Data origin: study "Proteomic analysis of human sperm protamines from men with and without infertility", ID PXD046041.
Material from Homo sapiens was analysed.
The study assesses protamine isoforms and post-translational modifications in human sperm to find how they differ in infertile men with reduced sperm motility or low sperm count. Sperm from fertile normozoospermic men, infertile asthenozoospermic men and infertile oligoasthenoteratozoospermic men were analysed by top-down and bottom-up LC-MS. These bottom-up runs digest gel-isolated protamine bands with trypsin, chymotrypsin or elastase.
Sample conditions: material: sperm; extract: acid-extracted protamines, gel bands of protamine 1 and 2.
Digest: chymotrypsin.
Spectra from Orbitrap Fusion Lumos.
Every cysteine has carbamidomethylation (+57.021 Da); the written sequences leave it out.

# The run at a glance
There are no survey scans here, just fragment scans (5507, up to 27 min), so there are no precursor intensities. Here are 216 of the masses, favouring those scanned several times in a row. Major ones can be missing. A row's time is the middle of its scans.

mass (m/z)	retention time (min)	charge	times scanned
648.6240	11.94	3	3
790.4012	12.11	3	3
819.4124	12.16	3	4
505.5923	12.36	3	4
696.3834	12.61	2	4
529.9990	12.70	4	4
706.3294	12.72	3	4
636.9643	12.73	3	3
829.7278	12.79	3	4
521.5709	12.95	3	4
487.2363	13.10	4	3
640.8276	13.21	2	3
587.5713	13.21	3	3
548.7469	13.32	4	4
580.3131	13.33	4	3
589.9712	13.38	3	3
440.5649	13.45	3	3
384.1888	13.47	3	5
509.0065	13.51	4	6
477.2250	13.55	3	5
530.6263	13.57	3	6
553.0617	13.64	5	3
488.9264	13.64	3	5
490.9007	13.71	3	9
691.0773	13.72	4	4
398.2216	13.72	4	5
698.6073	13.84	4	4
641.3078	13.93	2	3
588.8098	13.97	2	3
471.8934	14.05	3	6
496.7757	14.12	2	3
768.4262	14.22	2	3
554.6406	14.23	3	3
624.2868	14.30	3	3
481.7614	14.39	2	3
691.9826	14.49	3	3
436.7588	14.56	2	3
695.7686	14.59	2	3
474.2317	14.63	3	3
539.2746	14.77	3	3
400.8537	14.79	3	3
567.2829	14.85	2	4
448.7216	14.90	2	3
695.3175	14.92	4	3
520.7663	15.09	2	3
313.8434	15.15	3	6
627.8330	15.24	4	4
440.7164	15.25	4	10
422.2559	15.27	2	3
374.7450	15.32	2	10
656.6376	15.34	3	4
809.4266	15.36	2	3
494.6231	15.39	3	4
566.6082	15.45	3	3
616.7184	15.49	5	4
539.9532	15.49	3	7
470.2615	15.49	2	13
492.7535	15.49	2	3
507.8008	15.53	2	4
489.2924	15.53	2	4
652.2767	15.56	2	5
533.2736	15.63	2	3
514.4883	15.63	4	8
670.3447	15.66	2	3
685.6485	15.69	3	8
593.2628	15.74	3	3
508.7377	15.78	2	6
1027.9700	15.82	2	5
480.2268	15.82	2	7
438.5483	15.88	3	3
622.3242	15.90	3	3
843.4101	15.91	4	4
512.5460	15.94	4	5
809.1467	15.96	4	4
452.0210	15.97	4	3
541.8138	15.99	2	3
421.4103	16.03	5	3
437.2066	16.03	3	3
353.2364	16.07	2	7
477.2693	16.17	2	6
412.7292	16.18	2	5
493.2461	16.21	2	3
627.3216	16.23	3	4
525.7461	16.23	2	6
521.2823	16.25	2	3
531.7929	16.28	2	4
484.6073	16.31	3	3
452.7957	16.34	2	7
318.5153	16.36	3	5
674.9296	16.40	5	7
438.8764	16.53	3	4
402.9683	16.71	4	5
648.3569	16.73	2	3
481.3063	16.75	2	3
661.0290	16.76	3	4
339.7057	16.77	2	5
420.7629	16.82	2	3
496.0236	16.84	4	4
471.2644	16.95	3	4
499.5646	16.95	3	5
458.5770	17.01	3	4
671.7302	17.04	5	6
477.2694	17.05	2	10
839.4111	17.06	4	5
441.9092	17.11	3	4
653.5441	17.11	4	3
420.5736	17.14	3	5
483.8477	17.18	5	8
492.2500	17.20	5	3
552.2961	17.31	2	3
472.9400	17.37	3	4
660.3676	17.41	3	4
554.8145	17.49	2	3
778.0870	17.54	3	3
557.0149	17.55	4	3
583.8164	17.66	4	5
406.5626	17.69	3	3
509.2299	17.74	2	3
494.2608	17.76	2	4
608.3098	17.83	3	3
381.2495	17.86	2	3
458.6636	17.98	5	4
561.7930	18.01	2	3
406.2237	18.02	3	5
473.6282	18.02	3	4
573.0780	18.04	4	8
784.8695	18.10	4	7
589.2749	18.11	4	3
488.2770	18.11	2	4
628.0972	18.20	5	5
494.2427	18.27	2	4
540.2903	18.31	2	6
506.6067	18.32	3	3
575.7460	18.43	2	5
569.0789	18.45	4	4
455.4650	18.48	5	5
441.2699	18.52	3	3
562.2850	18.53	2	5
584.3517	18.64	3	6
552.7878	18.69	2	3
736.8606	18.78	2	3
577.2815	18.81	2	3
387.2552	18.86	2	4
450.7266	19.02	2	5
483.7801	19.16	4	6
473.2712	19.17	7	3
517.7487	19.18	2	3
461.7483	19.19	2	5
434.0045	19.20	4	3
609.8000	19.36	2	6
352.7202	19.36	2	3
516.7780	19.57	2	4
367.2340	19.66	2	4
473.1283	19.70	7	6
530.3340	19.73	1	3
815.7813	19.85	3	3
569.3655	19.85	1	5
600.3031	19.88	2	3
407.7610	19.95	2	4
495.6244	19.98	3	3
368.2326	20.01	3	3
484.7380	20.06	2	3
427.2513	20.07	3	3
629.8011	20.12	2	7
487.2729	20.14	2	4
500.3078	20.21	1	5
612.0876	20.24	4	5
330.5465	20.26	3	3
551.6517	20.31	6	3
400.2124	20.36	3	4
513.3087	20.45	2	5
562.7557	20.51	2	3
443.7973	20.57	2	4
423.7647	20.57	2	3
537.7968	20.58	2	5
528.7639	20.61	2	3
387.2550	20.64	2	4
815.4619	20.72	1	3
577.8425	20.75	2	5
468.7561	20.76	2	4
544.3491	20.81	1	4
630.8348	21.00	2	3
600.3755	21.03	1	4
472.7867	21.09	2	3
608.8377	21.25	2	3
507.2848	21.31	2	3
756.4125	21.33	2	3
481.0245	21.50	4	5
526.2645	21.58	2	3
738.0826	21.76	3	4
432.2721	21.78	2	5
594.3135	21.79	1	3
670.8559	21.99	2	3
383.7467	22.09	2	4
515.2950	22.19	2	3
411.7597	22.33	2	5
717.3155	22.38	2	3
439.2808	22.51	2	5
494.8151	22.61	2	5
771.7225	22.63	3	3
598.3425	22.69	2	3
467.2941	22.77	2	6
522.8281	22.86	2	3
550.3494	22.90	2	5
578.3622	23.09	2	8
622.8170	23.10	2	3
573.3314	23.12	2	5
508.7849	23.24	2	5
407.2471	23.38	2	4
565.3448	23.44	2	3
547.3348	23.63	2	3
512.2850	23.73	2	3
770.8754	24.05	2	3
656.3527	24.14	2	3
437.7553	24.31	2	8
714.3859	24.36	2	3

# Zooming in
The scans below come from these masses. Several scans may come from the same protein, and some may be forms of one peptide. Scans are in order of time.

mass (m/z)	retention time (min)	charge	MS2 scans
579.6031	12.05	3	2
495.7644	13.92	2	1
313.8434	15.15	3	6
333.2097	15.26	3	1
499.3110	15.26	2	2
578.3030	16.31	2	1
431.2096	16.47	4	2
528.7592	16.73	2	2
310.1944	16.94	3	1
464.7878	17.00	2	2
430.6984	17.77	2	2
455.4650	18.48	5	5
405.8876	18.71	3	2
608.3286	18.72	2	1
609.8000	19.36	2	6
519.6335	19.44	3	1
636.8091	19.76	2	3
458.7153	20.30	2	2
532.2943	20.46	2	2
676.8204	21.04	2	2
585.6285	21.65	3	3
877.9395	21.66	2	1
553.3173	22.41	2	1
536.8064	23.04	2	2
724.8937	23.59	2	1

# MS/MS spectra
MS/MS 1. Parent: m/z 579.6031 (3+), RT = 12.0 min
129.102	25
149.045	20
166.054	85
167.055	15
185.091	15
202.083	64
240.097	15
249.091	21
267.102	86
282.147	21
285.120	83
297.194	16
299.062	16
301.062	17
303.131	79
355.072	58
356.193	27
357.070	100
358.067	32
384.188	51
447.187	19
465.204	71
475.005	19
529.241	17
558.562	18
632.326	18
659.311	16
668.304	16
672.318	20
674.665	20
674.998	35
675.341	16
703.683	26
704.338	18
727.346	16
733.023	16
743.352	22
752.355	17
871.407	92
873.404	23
Peak assignments:
166.054	y1
167.055	y1 iso1
202.083	b2
249.091	y2-H2O
267.102	y2
285.120	b3-H2O
297.194	int. PAK
303.131	b3
384.188	b4-H2O
465.204	y4
668.304	y12 2+
672.318	int. PAKSCQ
727.346	b14-NH3 2+
Assignment: SNTVPAKSCQAQPTTM[Oxidation]
Certainty: 90%

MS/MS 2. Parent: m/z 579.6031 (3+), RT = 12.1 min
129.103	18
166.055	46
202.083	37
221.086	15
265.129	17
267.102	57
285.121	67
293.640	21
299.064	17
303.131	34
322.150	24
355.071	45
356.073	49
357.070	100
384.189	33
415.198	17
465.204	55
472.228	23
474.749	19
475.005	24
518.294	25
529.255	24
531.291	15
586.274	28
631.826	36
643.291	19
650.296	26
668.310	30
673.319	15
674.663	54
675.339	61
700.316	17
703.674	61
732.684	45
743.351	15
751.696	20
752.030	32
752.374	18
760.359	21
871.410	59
Same precursor as scan 1 and at about the same time. The peaks in common include scan 1's b2, b3, y1, y2, y4 and y12 2+.
Peak assignments:
166.055	y1
202.083	b2
267.102	y2
285.121	b3-H2O
303.131	b3
384.189	b4-H2O
465.204	y4
668.310	y12 2+
Assignment: SNTVPAKSCQAQPTTM[Oxidation]
Certainty: 90%

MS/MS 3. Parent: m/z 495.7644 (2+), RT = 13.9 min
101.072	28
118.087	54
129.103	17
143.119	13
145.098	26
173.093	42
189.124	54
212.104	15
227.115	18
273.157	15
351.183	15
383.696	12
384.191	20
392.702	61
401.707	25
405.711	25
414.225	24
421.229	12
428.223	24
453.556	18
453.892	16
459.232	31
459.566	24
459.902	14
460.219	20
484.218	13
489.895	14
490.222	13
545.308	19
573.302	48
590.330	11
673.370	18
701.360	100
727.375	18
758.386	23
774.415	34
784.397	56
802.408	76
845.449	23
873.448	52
Peak assignments:
101.072	Imm-Q
118.087	y1
145.098	int. TA-CO
173.093	int. TA
189.124	y2
351.183	b6 2+
392.702	b7-H2O 2+
401.707	b7 2+
428.223	b8-H2O 2+
460.219	b4
545.308	a5
573.302	b5
673.370	a6
701.360	b6
774.415	a7
784.397	b7-H2O
802.408	b7
845.449	a8
873.448	b8
Assignment: SSREIQTAV
Certainty: 85%

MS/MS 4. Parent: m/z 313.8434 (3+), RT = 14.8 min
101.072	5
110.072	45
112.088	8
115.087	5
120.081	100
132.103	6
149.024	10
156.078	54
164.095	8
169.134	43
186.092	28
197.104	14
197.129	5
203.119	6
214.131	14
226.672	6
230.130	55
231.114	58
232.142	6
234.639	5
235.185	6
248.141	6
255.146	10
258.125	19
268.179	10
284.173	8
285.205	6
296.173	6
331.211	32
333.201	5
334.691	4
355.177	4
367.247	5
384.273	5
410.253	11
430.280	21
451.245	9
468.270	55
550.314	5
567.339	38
Peak assignments:
101.072	a1
110.072	Imm-H
112.088	Imm-R-NH3
120.081	Imm-F
156.078	y1
169.134	int. PV-CO
197.129	int. PV
214.131	int. GR
234.639	y4 2+
248.141	a2
255.146	y2
258.125	b2-H2O
284.173	y5 2+
355.177	b3-H2O
410.253	int. PVGR
451.245	y4-NH3
468.270	y4
550.314	y5-NH3
567.339	y5
Assignment: QFPVGRVH
Certainty: 99%

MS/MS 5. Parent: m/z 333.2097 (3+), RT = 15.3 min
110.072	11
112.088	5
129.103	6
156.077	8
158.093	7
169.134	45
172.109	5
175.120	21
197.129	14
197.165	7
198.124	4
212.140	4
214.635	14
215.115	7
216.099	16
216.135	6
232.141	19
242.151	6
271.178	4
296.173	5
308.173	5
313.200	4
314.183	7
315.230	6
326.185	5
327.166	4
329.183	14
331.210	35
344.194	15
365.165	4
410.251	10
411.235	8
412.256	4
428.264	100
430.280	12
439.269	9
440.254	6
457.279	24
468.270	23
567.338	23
Peak assignments:
112.088	Imm-R-NH3
158.093	y1-NH3
169.134	int. PV-CO
175.120	y1
197.129	int. PV
198.124	b2-H2O
214.635	y4 2+
215.115	y2-NH3
216.099	int. SQ
216.135	b2
232.141	y2
242.151	int. QL
271.178	y5 2+
313.200	y3-H2O
314.183	y3-NH3
326.185	b3-H2O
327.166	b3-NH3
329.183	int. SQL
331.210	y3
344.194	b3
410.251	y4-H2O
411.235	y4-NH3
412.256	b8 2+
428.264	y4
439.269	b4-H2O
440.254	b4-NH3
457.279	b4
Assignment: KSQLLPVGR
Certainty: 99%

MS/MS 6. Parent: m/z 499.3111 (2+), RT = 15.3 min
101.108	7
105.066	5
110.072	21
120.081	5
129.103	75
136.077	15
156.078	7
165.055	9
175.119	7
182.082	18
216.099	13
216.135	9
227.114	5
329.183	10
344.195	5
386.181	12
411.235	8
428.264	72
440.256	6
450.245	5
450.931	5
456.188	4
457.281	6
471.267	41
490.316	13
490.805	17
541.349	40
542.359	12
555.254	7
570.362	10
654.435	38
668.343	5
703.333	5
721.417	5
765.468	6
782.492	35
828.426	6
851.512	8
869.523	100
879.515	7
The same neutral mass as scan 5, at another charge and at about the same time. Shared peaks include that scan's b2, b3, b4, y1 and y4.
Peak assignments:
101.108	a1
175.119	y1
216.099	int. SQ
216.135	b2
329.183	int. SQL
344.195	b3
411.235	y4-NH3
428.264	y4
440.256	b4-NH3
457.281	b4
490.805	parent-NH3 2+
541.349	y5
570.362	b5
654.435	y6
765.468	y7-NH3
782.492	y7
851.512	y8-H2O
869.523	y8
Assignment: KSQLLPVGR
Certainty: 99%

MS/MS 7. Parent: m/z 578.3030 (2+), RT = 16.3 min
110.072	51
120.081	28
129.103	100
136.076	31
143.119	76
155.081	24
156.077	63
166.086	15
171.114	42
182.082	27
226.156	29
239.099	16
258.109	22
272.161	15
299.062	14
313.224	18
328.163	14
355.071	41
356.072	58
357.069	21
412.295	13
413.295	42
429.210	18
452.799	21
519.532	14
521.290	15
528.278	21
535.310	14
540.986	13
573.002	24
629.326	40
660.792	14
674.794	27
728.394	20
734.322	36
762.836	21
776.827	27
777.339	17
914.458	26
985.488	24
Peak assignments:
110.072	Imm-H
143.119	a2
156.077	y1
171.114	b2
258.109	int. AGE
328.163	y3
429.210	y4
528.278	y5
629.326	y6
728.394	y7
914.458	y9
985.488	y10
Assignment: GIAGEVTVTTAH
Certainty: 99%

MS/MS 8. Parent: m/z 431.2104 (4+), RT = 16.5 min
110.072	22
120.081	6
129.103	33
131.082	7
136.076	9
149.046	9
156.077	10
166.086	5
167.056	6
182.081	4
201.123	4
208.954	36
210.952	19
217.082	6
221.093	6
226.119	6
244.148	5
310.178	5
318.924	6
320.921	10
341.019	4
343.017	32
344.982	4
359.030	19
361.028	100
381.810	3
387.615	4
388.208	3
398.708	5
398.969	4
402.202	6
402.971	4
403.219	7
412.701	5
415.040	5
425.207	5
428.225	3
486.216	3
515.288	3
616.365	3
Peak assignments:
110.072	Imm-H
131.082	a2
136.076	Imm-Y
182.081	y1
310.178	y2
402.202	b4
412.701	b8 2+
425.207	y3
486.216	b9 2+
515.288	b5
Assignment: SAKDIDGHM[Oxidation]VNLDKY
Certainty: 99%

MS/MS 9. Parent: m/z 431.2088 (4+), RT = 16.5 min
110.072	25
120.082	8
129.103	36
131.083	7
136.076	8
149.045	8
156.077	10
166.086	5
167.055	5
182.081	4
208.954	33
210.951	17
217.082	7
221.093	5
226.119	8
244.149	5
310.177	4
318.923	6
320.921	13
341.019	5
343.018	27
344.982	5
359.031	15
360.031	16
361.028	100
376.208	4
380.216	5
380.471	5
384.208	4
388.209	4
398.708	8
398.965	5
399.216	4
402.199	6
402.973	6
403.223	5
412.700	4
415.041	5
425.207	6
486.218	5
Same precursor as scan 8 and at about the same time. The peaks in common include scan 8's b4, b8 2+, b9 2+, y1, y2 and y3.
Peak assignments:
110.072	Imm-H
131.083	a2
136.076	Imm-Y
182.081	y1
310.177	y2
376.208	y6 2+
402.199	b4
412.700	b8 2+
425.207	y3
486.218	b9 2+
Assignment: SAKDIDGHM[Oxidation]VNLDKY
Certainty: 90%

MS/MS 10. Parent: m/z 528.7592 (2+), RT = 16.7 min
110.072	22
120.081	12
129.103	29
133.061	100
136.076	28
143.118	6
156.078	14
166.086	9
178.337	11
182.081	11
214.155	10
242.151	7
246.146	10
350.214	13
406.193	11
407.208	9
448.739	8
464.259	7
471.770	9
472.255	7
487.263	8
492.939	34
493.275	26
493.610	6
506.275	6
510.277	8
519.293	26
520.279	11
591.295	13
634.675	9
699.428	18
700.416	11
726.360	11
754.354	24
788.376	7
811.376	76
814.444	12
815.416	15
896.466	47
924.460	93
Peak assignments:
133.061	y1
136.076	Imm-Y
246.146	y2
406.193	b7 2+
407.208	b3
591.295	b5
726.360	a6
754.354	b6
811.376	b7
896.466	a8
924.460	b8
Assignment: SRYPSYGLN
Certainty: 99%

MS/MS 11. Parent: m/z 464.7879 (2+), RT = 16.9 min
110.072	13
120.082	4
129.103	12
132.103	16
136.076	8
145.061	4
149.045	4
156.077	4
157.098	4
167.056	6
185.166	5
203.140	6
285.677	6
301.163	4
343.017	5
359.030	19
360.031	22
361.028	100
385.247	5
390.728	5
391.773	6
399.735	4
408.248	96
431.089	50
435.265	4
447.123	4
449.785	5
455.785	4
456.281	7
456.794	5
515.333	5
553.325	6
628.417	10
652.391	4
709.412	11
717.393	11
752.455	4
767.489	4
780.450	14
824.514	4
Peak assignments:
132.103	y1
145.061	b2
203.140	y2
285.677	b5 2+
301.163	b3
390.728	b8-NH3 2+
455.785	parent-H2O 2+
456.281	parent-NH3 2+
515.333	y5
553.325	b5-NH3
628.417	y6
652.391	b6-NH3
709.412	b7-NH3
767.489	y7-NH3
780.450	b8-NH3
824.514	y8-NH3
Assignment: SGRLRVGAL
Certainty: 99%

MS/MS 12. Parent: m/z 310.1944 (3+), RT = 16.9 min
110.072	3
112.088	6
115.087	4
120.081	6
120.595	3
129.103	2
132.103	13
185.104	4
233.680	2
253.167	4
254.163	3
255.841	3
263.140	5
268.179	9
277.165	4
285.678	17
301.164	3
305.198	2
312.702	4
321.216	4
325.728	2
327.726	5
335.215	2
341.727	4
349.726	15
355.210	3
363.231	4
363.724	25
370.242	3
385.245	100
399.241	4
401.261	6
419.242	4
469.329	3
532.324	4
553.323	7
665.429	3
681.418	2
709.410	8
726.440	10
The same neutral mass as scan 11, in a different charge state and at about the same time. The peaks in common include that scan's b3, b5 2+ and y1.
Peak assignments:
112.088	Imm-R-NH3
132.103	y1
277.165	b5-NH3 2+
285.678	b5 2+
301.164	b3
335.215	b6 2+
355.210	b7-NH3 2+
363.724	b7 2+
399.241	b8 2+
553.323	b5-NH3
709.410	b7-NH3
726.440	b7
Assignment: SGRLRVGAL
Certainty: 99%

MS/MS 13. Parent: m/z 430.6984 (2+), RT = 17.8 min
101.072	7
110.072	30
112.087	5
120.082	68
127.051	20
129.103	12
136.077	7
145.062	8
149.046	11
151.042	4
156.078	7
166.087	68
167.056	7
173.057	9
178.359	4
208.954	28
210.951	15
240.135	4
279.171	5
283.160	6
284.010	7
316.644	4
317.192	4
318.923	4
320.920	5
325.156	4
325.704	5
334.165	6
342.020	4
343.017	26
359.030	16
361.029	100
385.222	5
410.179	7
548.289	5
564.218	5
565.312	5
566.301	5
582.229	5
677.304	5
Peak assignments:
110.072	Imm-H
120.082	Imm-F
145.062	a2
166.087	y1
173.057	b2
279.171	y2
410.179	int. GNHT
564.218	b6-H2O
582.229	b6
677.304	b7-H2O
Assignment: GDGNHTLF
Certainty: 40%

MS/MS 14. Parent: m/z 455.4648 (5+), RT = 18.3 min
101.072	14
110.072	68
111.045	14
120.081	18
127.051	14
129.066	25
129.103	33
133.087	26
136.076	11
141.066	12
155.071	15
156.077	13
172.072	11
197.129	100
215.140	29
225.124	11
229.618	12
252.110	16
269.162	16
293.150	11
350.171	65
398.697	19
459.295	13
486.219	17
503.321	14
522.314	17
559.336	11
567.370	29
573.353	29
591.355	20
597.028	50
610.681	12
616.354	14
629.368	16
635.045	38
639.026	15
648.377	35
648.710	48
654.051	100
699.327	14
Peak assignments:
110.072	Imm-H
215.140	a2
225.124	b2-H2O
269.162	y2
459.295	y11 3+
503.321	y8 2+
522.314	y4
567.370	y9 2+
573.353	y14 3+
597.028	y15 3+
635.045	y16 3+
654.051	y17 3+
Assignment: ELAGNAARDNKKTRIIPRHL
Certainty: 90%

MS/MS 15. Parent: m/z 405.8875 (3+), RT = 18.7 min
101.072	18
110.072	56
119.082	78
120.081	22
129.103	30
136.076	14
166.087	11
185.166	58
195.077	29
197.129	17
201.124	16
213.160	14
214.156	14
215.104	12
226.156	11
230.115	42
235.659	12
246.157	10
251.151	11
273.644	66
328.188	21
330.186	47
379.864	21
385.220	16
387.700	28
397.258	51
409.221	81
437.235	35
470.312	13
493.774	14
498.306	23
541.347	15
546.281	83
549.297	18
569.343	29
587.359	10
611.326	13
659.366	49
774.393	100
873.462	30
Peak assignments:
101.072	Imm-Q
110.072	Imm-H
136.076	Imm-Y
185.166	int. LV-CO
213.160	int. LV
215.104	int. VD
230.115	b2
251.151	int. LH
273.644	y4 2+
328.188	int. LVD
330.186	y5 2+
387.700	y6 2+
409.221	y3
437.235	y7 2+
493.774	y8 2+
546.281	y4
549.297	y9-NH3 2+
659.366	y5
774.393	y6
873.462	y7
Assignment: TQLVDLHARY
Certainty: 99%

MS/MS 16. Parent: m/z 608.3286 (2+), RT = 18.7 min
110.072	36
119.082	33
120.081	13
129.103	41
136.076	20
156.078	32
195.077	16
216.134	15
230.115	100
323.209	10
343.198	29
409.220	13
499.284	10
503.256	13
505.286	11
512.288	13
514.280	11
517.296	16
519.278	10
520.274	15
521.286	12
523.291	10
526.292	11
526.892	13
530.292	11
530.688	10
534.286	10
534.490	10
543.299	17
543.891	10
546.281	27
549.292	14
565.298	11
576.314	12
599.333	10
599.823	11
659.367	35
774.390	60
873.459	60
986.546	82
The same neutral mass as scan 15, in a different charge state and at about the same time. The peaks in common include scan 15's b2, y3, y4, y5, y6 and y7.
Peak assignments:
110.072	Imm-H
136.076	Imm-Y
230.115	b2
343.198	b3
409.220	y3
546.281	y4
549.292	y9-NH3 2+
599.823	parent-NH3 2+
659.367	y5
774.390	y6
873.459	y7
986.546	y8
Assignment: TQLVDLHARY
Certainty: 99%

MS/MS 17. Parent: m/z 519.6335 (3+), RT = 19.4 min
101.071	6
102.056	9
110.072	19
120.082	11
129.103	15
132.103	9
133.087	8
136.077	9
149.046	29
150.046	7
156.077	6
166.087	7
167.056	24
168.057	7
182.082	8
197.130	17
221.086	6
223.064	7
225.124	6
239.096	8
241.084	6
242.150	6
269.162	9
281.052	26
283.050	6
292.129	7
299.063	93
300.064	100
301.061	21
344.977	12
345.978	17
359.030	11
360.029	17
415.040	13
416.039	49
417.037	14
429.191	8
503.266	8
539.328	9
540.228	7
Peak assignments: nothing assigned
Assignment: no confident match

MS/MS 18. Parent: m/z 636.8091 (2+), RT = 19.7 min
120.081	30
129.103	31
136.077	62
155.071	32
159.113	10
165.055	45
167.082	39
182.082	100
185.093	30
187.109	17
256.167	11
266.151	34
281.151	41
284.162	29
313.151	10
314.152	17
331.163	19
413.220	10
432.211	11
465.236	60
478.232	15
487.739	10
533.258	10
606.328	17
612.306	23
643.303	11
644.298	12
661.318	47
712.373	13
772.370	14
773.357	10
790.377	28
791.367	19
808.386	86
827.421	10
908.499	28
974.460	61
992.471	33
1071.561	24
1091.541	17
Peak assignments:
120.081	Imm-F
136.077	Imm-Y
159.113	int. SV-CO
167.082	int. PS-H2O
182.082	y1
185.093	int. PS
187.109	int. SV
266.151	int. PSV-H2O
281.151	y2
284.162	int. PSV
313.151	b3-H2O
331.163	b3
432.211	b4
465.236	y4
478.232	int. TTQF
487.739	b9-H2O 2+
533.258	b5
612.306	y5
643.303	b6-H2O
661.318	b6
790.377	b7-H2O
791.367	b7-NH3
808.386	b7
974.460	b9-H2O
992.471	b9
1091.541	b10
Assignment: SDKTTQFPSVY
Certainty: 99%

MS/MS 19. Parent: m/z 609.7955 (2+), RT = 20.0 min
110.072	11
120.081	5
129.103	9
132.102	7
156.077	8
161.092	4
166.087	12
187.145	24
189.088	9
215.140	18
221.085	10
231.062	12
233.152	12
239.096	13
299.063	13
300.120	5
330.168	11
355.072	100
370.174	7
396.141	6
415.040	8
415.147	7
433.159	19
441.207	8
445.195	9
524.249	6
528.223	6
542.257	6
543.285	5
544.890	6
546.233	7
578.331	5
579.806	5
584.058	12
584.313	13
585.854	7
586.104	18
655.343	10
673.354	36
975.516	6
Peak assignments:
132.102	y1
161.092	a2
189.088	b2
215.140	y2-H2O
233.152	y2
300.120	b3-H2O
370.174	int. PGSQ
415.147	b4-H2O
433.159	b4
542.257	int. PGSQAT
655.343	y7-H2O
673.354	y7
Assignment: STEDLPGSQATL
Certainty: 90%

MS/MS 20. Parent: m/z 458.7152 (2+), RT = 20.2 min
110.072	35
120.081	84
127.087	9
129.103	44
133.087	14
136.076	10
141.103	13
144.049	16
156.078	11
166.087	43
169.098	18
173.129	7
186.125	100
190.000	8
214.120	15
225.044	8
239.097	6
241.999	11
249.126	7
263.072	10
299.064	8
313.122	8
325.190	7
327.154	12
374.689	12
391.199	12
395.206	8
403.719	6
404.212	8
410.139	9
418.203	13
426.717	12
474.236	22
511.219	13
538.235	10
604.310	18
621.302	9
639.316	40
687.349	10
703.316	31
Peak assignments:
120.081	Imm-F
166.087	y1
186.125	a2
214.120	b2
249.126	y2-CH4SO
263.072	int. DM[Oxidation]
313.122	y2
325.190	b3-NH3
391.199	int. KFD
410.139	y3-H2O
426.717	parent-CH4SO 2+
511.219	y4-CH4SO
538.235	int. KFDM[Oxidation]
604.310	b5
639.316	y5-CH4SO
687.349	b6-CH4SO
703.316	y5
Assignment: NVKFDM[Oxidation]F
Certainty: 95%

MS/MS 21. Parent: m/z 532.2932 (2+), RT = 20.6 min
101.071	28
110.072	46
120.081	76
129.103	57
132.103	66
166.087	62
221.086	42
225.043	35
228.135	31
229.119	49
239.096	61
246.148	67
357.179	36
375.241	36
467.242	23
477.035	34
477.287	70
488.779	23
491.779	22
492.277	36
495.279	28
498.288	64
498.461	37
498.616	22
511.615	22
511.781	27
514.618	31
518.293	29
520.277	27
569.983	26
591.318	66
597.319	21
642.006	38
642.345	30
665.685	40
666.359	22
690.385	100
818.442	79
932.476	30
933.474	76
Peak assignments:
101.071	Imm-Q
120.081	Imm-F
132.103	y1
228.135	y2-H2O
229.119	y2-NH3
246.148	y2
357.179	y3-NH3
375.241	b3
591.318	b5
690.385	b6
818.442	b7
932.476	b8
Assignment: KFVSEVQNL
Certainty: 99%

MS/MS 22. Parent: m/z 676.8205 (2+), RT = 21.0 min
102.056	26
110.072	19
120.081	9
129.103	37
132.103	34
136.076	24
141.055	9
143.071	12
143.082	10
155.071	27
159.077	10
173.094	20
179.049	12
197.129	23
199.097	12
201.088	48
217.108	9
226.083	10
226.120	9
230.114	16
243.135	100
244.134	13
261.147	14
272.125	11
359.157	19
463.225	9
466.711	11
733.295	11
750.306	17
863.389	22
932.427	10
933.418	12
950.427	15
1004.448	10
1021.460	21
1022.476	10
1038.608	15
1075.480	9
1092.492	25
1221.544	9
Peak assignments:
102.056	Imm-E
132.103	y1
136.076	Imm-Y
143.082	int. AA
159.077	int. SA
173.094	int. AE-CO
201.088	int. AE
226.120	b2-H2O
230.114	int. SAA
243.135	y2-H2O
261.147	y2
272.125	int. AAE
359.157	b3
466.711	b9-H2O 2+
750.306	b7
863.389	b8
932.427	b9-H2O
950.427	b9
1004.448	b10-NH3
1021.460	b10
1075.480	b11-NH3
1092.492	b11
1221.544	b12
Assignment: DKDGNGYISAAEL
Certainty: 99%

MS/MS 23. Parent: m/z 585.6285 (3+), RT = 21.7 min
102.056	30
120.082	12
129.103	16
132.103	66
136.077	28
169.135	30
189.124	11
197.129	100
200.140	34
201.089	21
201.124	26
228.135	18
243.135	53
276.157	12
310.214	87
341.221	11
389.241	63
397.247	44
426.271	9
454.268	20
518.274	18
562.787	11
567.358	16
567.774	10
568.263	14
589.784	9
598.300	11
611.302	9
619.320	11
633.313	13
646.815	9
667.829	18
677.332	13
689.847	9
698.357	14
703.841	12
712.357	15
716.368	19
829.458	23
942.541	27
Peak assignments:
102.056	Imm-E
120.082	Imm-F
132.103	y1
136.077	Imm-Y
243.135	y2-H2O
518.274	b4
567.774	b10-H2O 2+
568.263	b10-NH3 2+
633.313	b11 2+
667.829	b12-H2O 2+
703.841	b13-NH3 2+
712.357	b13 2+
Assignment: RVFDKDGNGYISAAEL
Certainty: 90%

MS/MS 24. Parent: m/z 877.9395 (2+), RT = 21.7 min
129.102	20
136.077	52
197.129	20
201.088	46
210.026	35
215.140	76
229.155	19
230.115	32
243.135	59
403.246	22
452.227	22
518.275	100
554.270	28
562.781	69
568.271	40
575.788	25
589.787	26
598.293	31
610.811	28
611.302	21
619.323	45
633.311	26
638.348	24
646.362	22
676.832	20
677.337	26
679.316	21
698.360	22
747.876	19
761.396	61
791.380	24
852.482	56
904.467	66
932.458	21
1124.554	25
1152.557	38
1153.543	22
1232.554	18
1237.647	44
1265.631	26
Against scan 22, the neutral mass is about 402.24 Da heavier. Moved by the same mass: that scan's b3 to 761.396 (b6 here), b7 to 1152.557 (b10 here), b8 to 1265.631 (b11 here).
Peak assignments:
136.077	Imm-Y
230.115	int. SAA
243.135	y2-H2O
403.246	b3
518.275	b4
568.271	b10-NH3 2+
633.311	b11 2+
646.362	b5
676.832	b12 2+
677.337	b12 2+ iso1
747.876	b14 2+
761.396	b6
791.380	y15-NH3 2+
904.467	a8
932.458	b8
1124.554	a10
1152.557	b10
1265.631	b11
Assignment: RVFDKDGNGYISAAEL
Certainty: 99%

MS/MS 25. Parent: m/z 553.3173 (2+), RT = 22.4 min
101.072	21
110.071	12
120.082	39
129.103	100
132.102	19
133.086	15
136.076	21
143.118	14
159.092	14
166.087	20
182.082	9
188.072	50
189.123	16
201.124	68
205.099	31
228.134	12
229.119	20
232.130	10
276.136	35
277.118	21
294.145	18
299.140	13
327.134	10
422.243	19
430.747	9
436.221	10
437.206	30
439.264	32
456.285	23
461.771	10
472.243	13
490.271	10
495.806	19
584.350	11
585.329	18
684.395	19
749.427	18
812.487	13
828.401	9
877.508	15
Peak assignments:
101.072	Imm-Q
120.082	Imm-F
166.087	y1
201.124	a2
229.119	b2
276.136	y2-H2O
277.118	y2-NH3
294.145	y2
422.243	y3
430.747	y7-NH3 2+
439.264	y7 2+
456.285	int. KDLV
461.771	b8-H2O 2+
472.243	b4
495.806	y8 2+
585.329	b5
684.395	b6
749.427	y6
812.487	b7
877.508	y7
Assignment: DIKDLVKQF
Certainty: 99%

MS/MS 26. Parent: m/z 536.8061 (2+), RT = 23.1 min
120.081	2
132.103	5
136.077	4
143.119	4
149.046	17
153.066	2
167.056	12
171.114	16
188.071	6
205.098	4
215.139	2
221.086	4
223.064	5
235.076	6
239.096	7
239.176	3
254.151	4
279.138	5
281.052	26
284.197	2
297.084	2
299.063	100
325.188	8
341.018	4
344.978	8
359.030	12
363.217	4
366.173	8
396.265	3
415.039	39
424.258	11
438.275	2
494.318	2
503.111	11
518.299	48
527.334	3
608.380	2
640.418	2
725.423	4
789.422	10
Peak assignments:
132.103	y1
143.119	a2
171.114	b2
215.139	y2-CH4SO
279.138	y2
284.197	b3
366.173	y3
438.275	b5
608.380	b7
725.423	y8-CH4SO
789.422	y8
Assignment: VALPGVAVSM[Oxidation]L
Certainty: 90%

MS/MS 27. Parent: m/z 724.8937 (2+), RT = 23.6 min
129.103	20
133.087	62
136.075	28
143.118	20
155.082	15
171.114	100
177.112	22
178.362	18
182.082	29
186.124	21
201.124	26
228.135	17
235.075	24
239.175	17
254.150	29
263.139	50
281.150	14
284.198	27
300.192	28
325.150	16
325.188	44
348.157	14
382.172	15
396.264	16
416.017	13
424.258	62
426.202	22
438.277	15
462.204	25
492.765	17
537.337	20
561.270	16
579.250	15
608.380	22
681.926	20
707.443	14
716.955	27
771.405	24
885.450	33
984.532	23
Compared with scan 26, this peptide measures about 376.18 Da heavier. The peaks in common include that scan's b2, b3, b5 and b7.
Peak assignments:
136.075	Imm-Y
143.118	a2
171.114	b2
182.082	y1
228.135	int. GVA
254.150	int. PGV
263.139	y2-H2O
281.150	y2
284.198	b3
325.188	int. PGVA
348.157	int. SM[Oxidation]L
424.258	int. PGVAV
438.277	b5
462.204	int. SM[Oxidation]LN
537.337	b6
608.380	b7
707.443	b8
Assignment: VALPGVAVSM[Oxidation]LNVY
Certainty: 99%

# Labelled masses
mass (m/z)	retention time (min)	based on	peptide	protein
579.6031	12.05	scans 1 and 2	SNTVPAKSCQAQPTTM[Oxidation]	CSN3 of Bos taurus, a contaminant
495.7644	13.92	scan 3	SSREIQTAV	-
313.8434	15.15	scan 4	QFPVGRVH	H2AX (or a close relative)
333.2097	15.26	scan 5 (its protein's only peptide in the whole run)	KSQLLPVGR	SPESP1 (rests on one peptide)
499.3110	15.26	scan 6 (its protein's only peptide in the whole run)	KSQLLPVGR	SPESP1 (rests on one peptide)
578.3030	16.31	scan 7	GIAGEVTVTTAH	CABYR (or a close relative)
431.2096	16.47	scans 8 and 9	SAKDIDGHM[Oxidation]VNLDKY	GPX4
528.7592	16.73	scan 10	SRYPSYGLN	CSN3 of Bos taurus, a contaminant
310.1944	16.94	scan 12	SGRLRVGAL	MENT
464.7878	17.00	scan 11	SGRLRVGAL	MENT
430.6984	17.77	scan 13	GDGNHTLF (only a guess)	COX6A1 (or a close relative), if the peptide is right
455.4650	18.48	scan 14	ELAGNAARDNKKTRIIPRHL	H2AX (or a close relative)
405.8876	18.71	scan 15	TQLVDLHARY	GPX4
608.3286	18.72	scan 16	TQLVDLHARY	GPX4
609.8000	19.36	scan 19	STEDLPGSQATL	MENT
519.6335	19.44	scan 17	unlabelled	-
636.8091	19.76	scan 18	SDKTTQFPSVY	CABYR
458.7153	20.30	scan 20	NVKFDM[Oxidation]F	GPX4
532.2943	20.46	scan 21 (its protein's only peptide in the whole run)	KFVSEVQNL	FAM209B (rests on one peptide)
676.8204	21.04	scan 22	DKDGNGYISAAEL	CALM1
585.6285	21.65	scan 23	RVFDKDGNGYISAAEL	CALM1
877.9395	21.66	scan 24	RVFDKDGNGYISAAEL	CALM1
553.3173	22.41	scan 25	DIKDLVKQF	CABYR
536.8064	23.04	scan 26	VALPGVAVSM[Oxidation]L	COX6A1
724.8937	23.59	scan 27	VALPGVAVSM[Oxidation]LNVY	COX6A1

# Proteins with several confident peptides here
- Scans 1, 2 and 10: 2 peptides of Kappa-casein (CSN3, P02668, Bos taurus), a common contaminant. These scans cover residues 54-62 and 101-116 of its 190 residues.
- Scans 4 and 14: 2 peptides of Histone H2AX (H2AX, P16104). These scans cover residues 25-32 and 65-84 of its 143 residues. Each could also come from a close relative.
- Scans 8, 9, 15, 16 and 20: 3 peptides of Phospholipid hydroperoxide glutathione peroxidase GPX4 (GPX4, P36969). These scans cover residues 45-59, 81-90 and 124-130 of its 197 residues.
- Scans 11, 12 and 19: 2 peptides of Protein MENT (MENT, Q9BUN1). These scans cover residues 161-172 and 230-238 of its 341 residues.
- Scans 18 and 25: 2 peptides of Calcium-binding tyrosine phosphorylation-regulated protein (CABYR, O75952). These scans cover residues 54-62 and 116-126 of its 493 residues.
- Scans 22, 23 and 24: 2 peptides of Calmodulin-1 (CALM1, P0DP23). These scans cover residues 91-106 of its 149 residues.
- Scans 26 and 27: 2 peptides of Cytochrome c oxidase subunit 6A1, mitochondrial (COX6A1, P12074). These scans cover residues 45-58 of its 109 residues. Scan 13 may belong here too.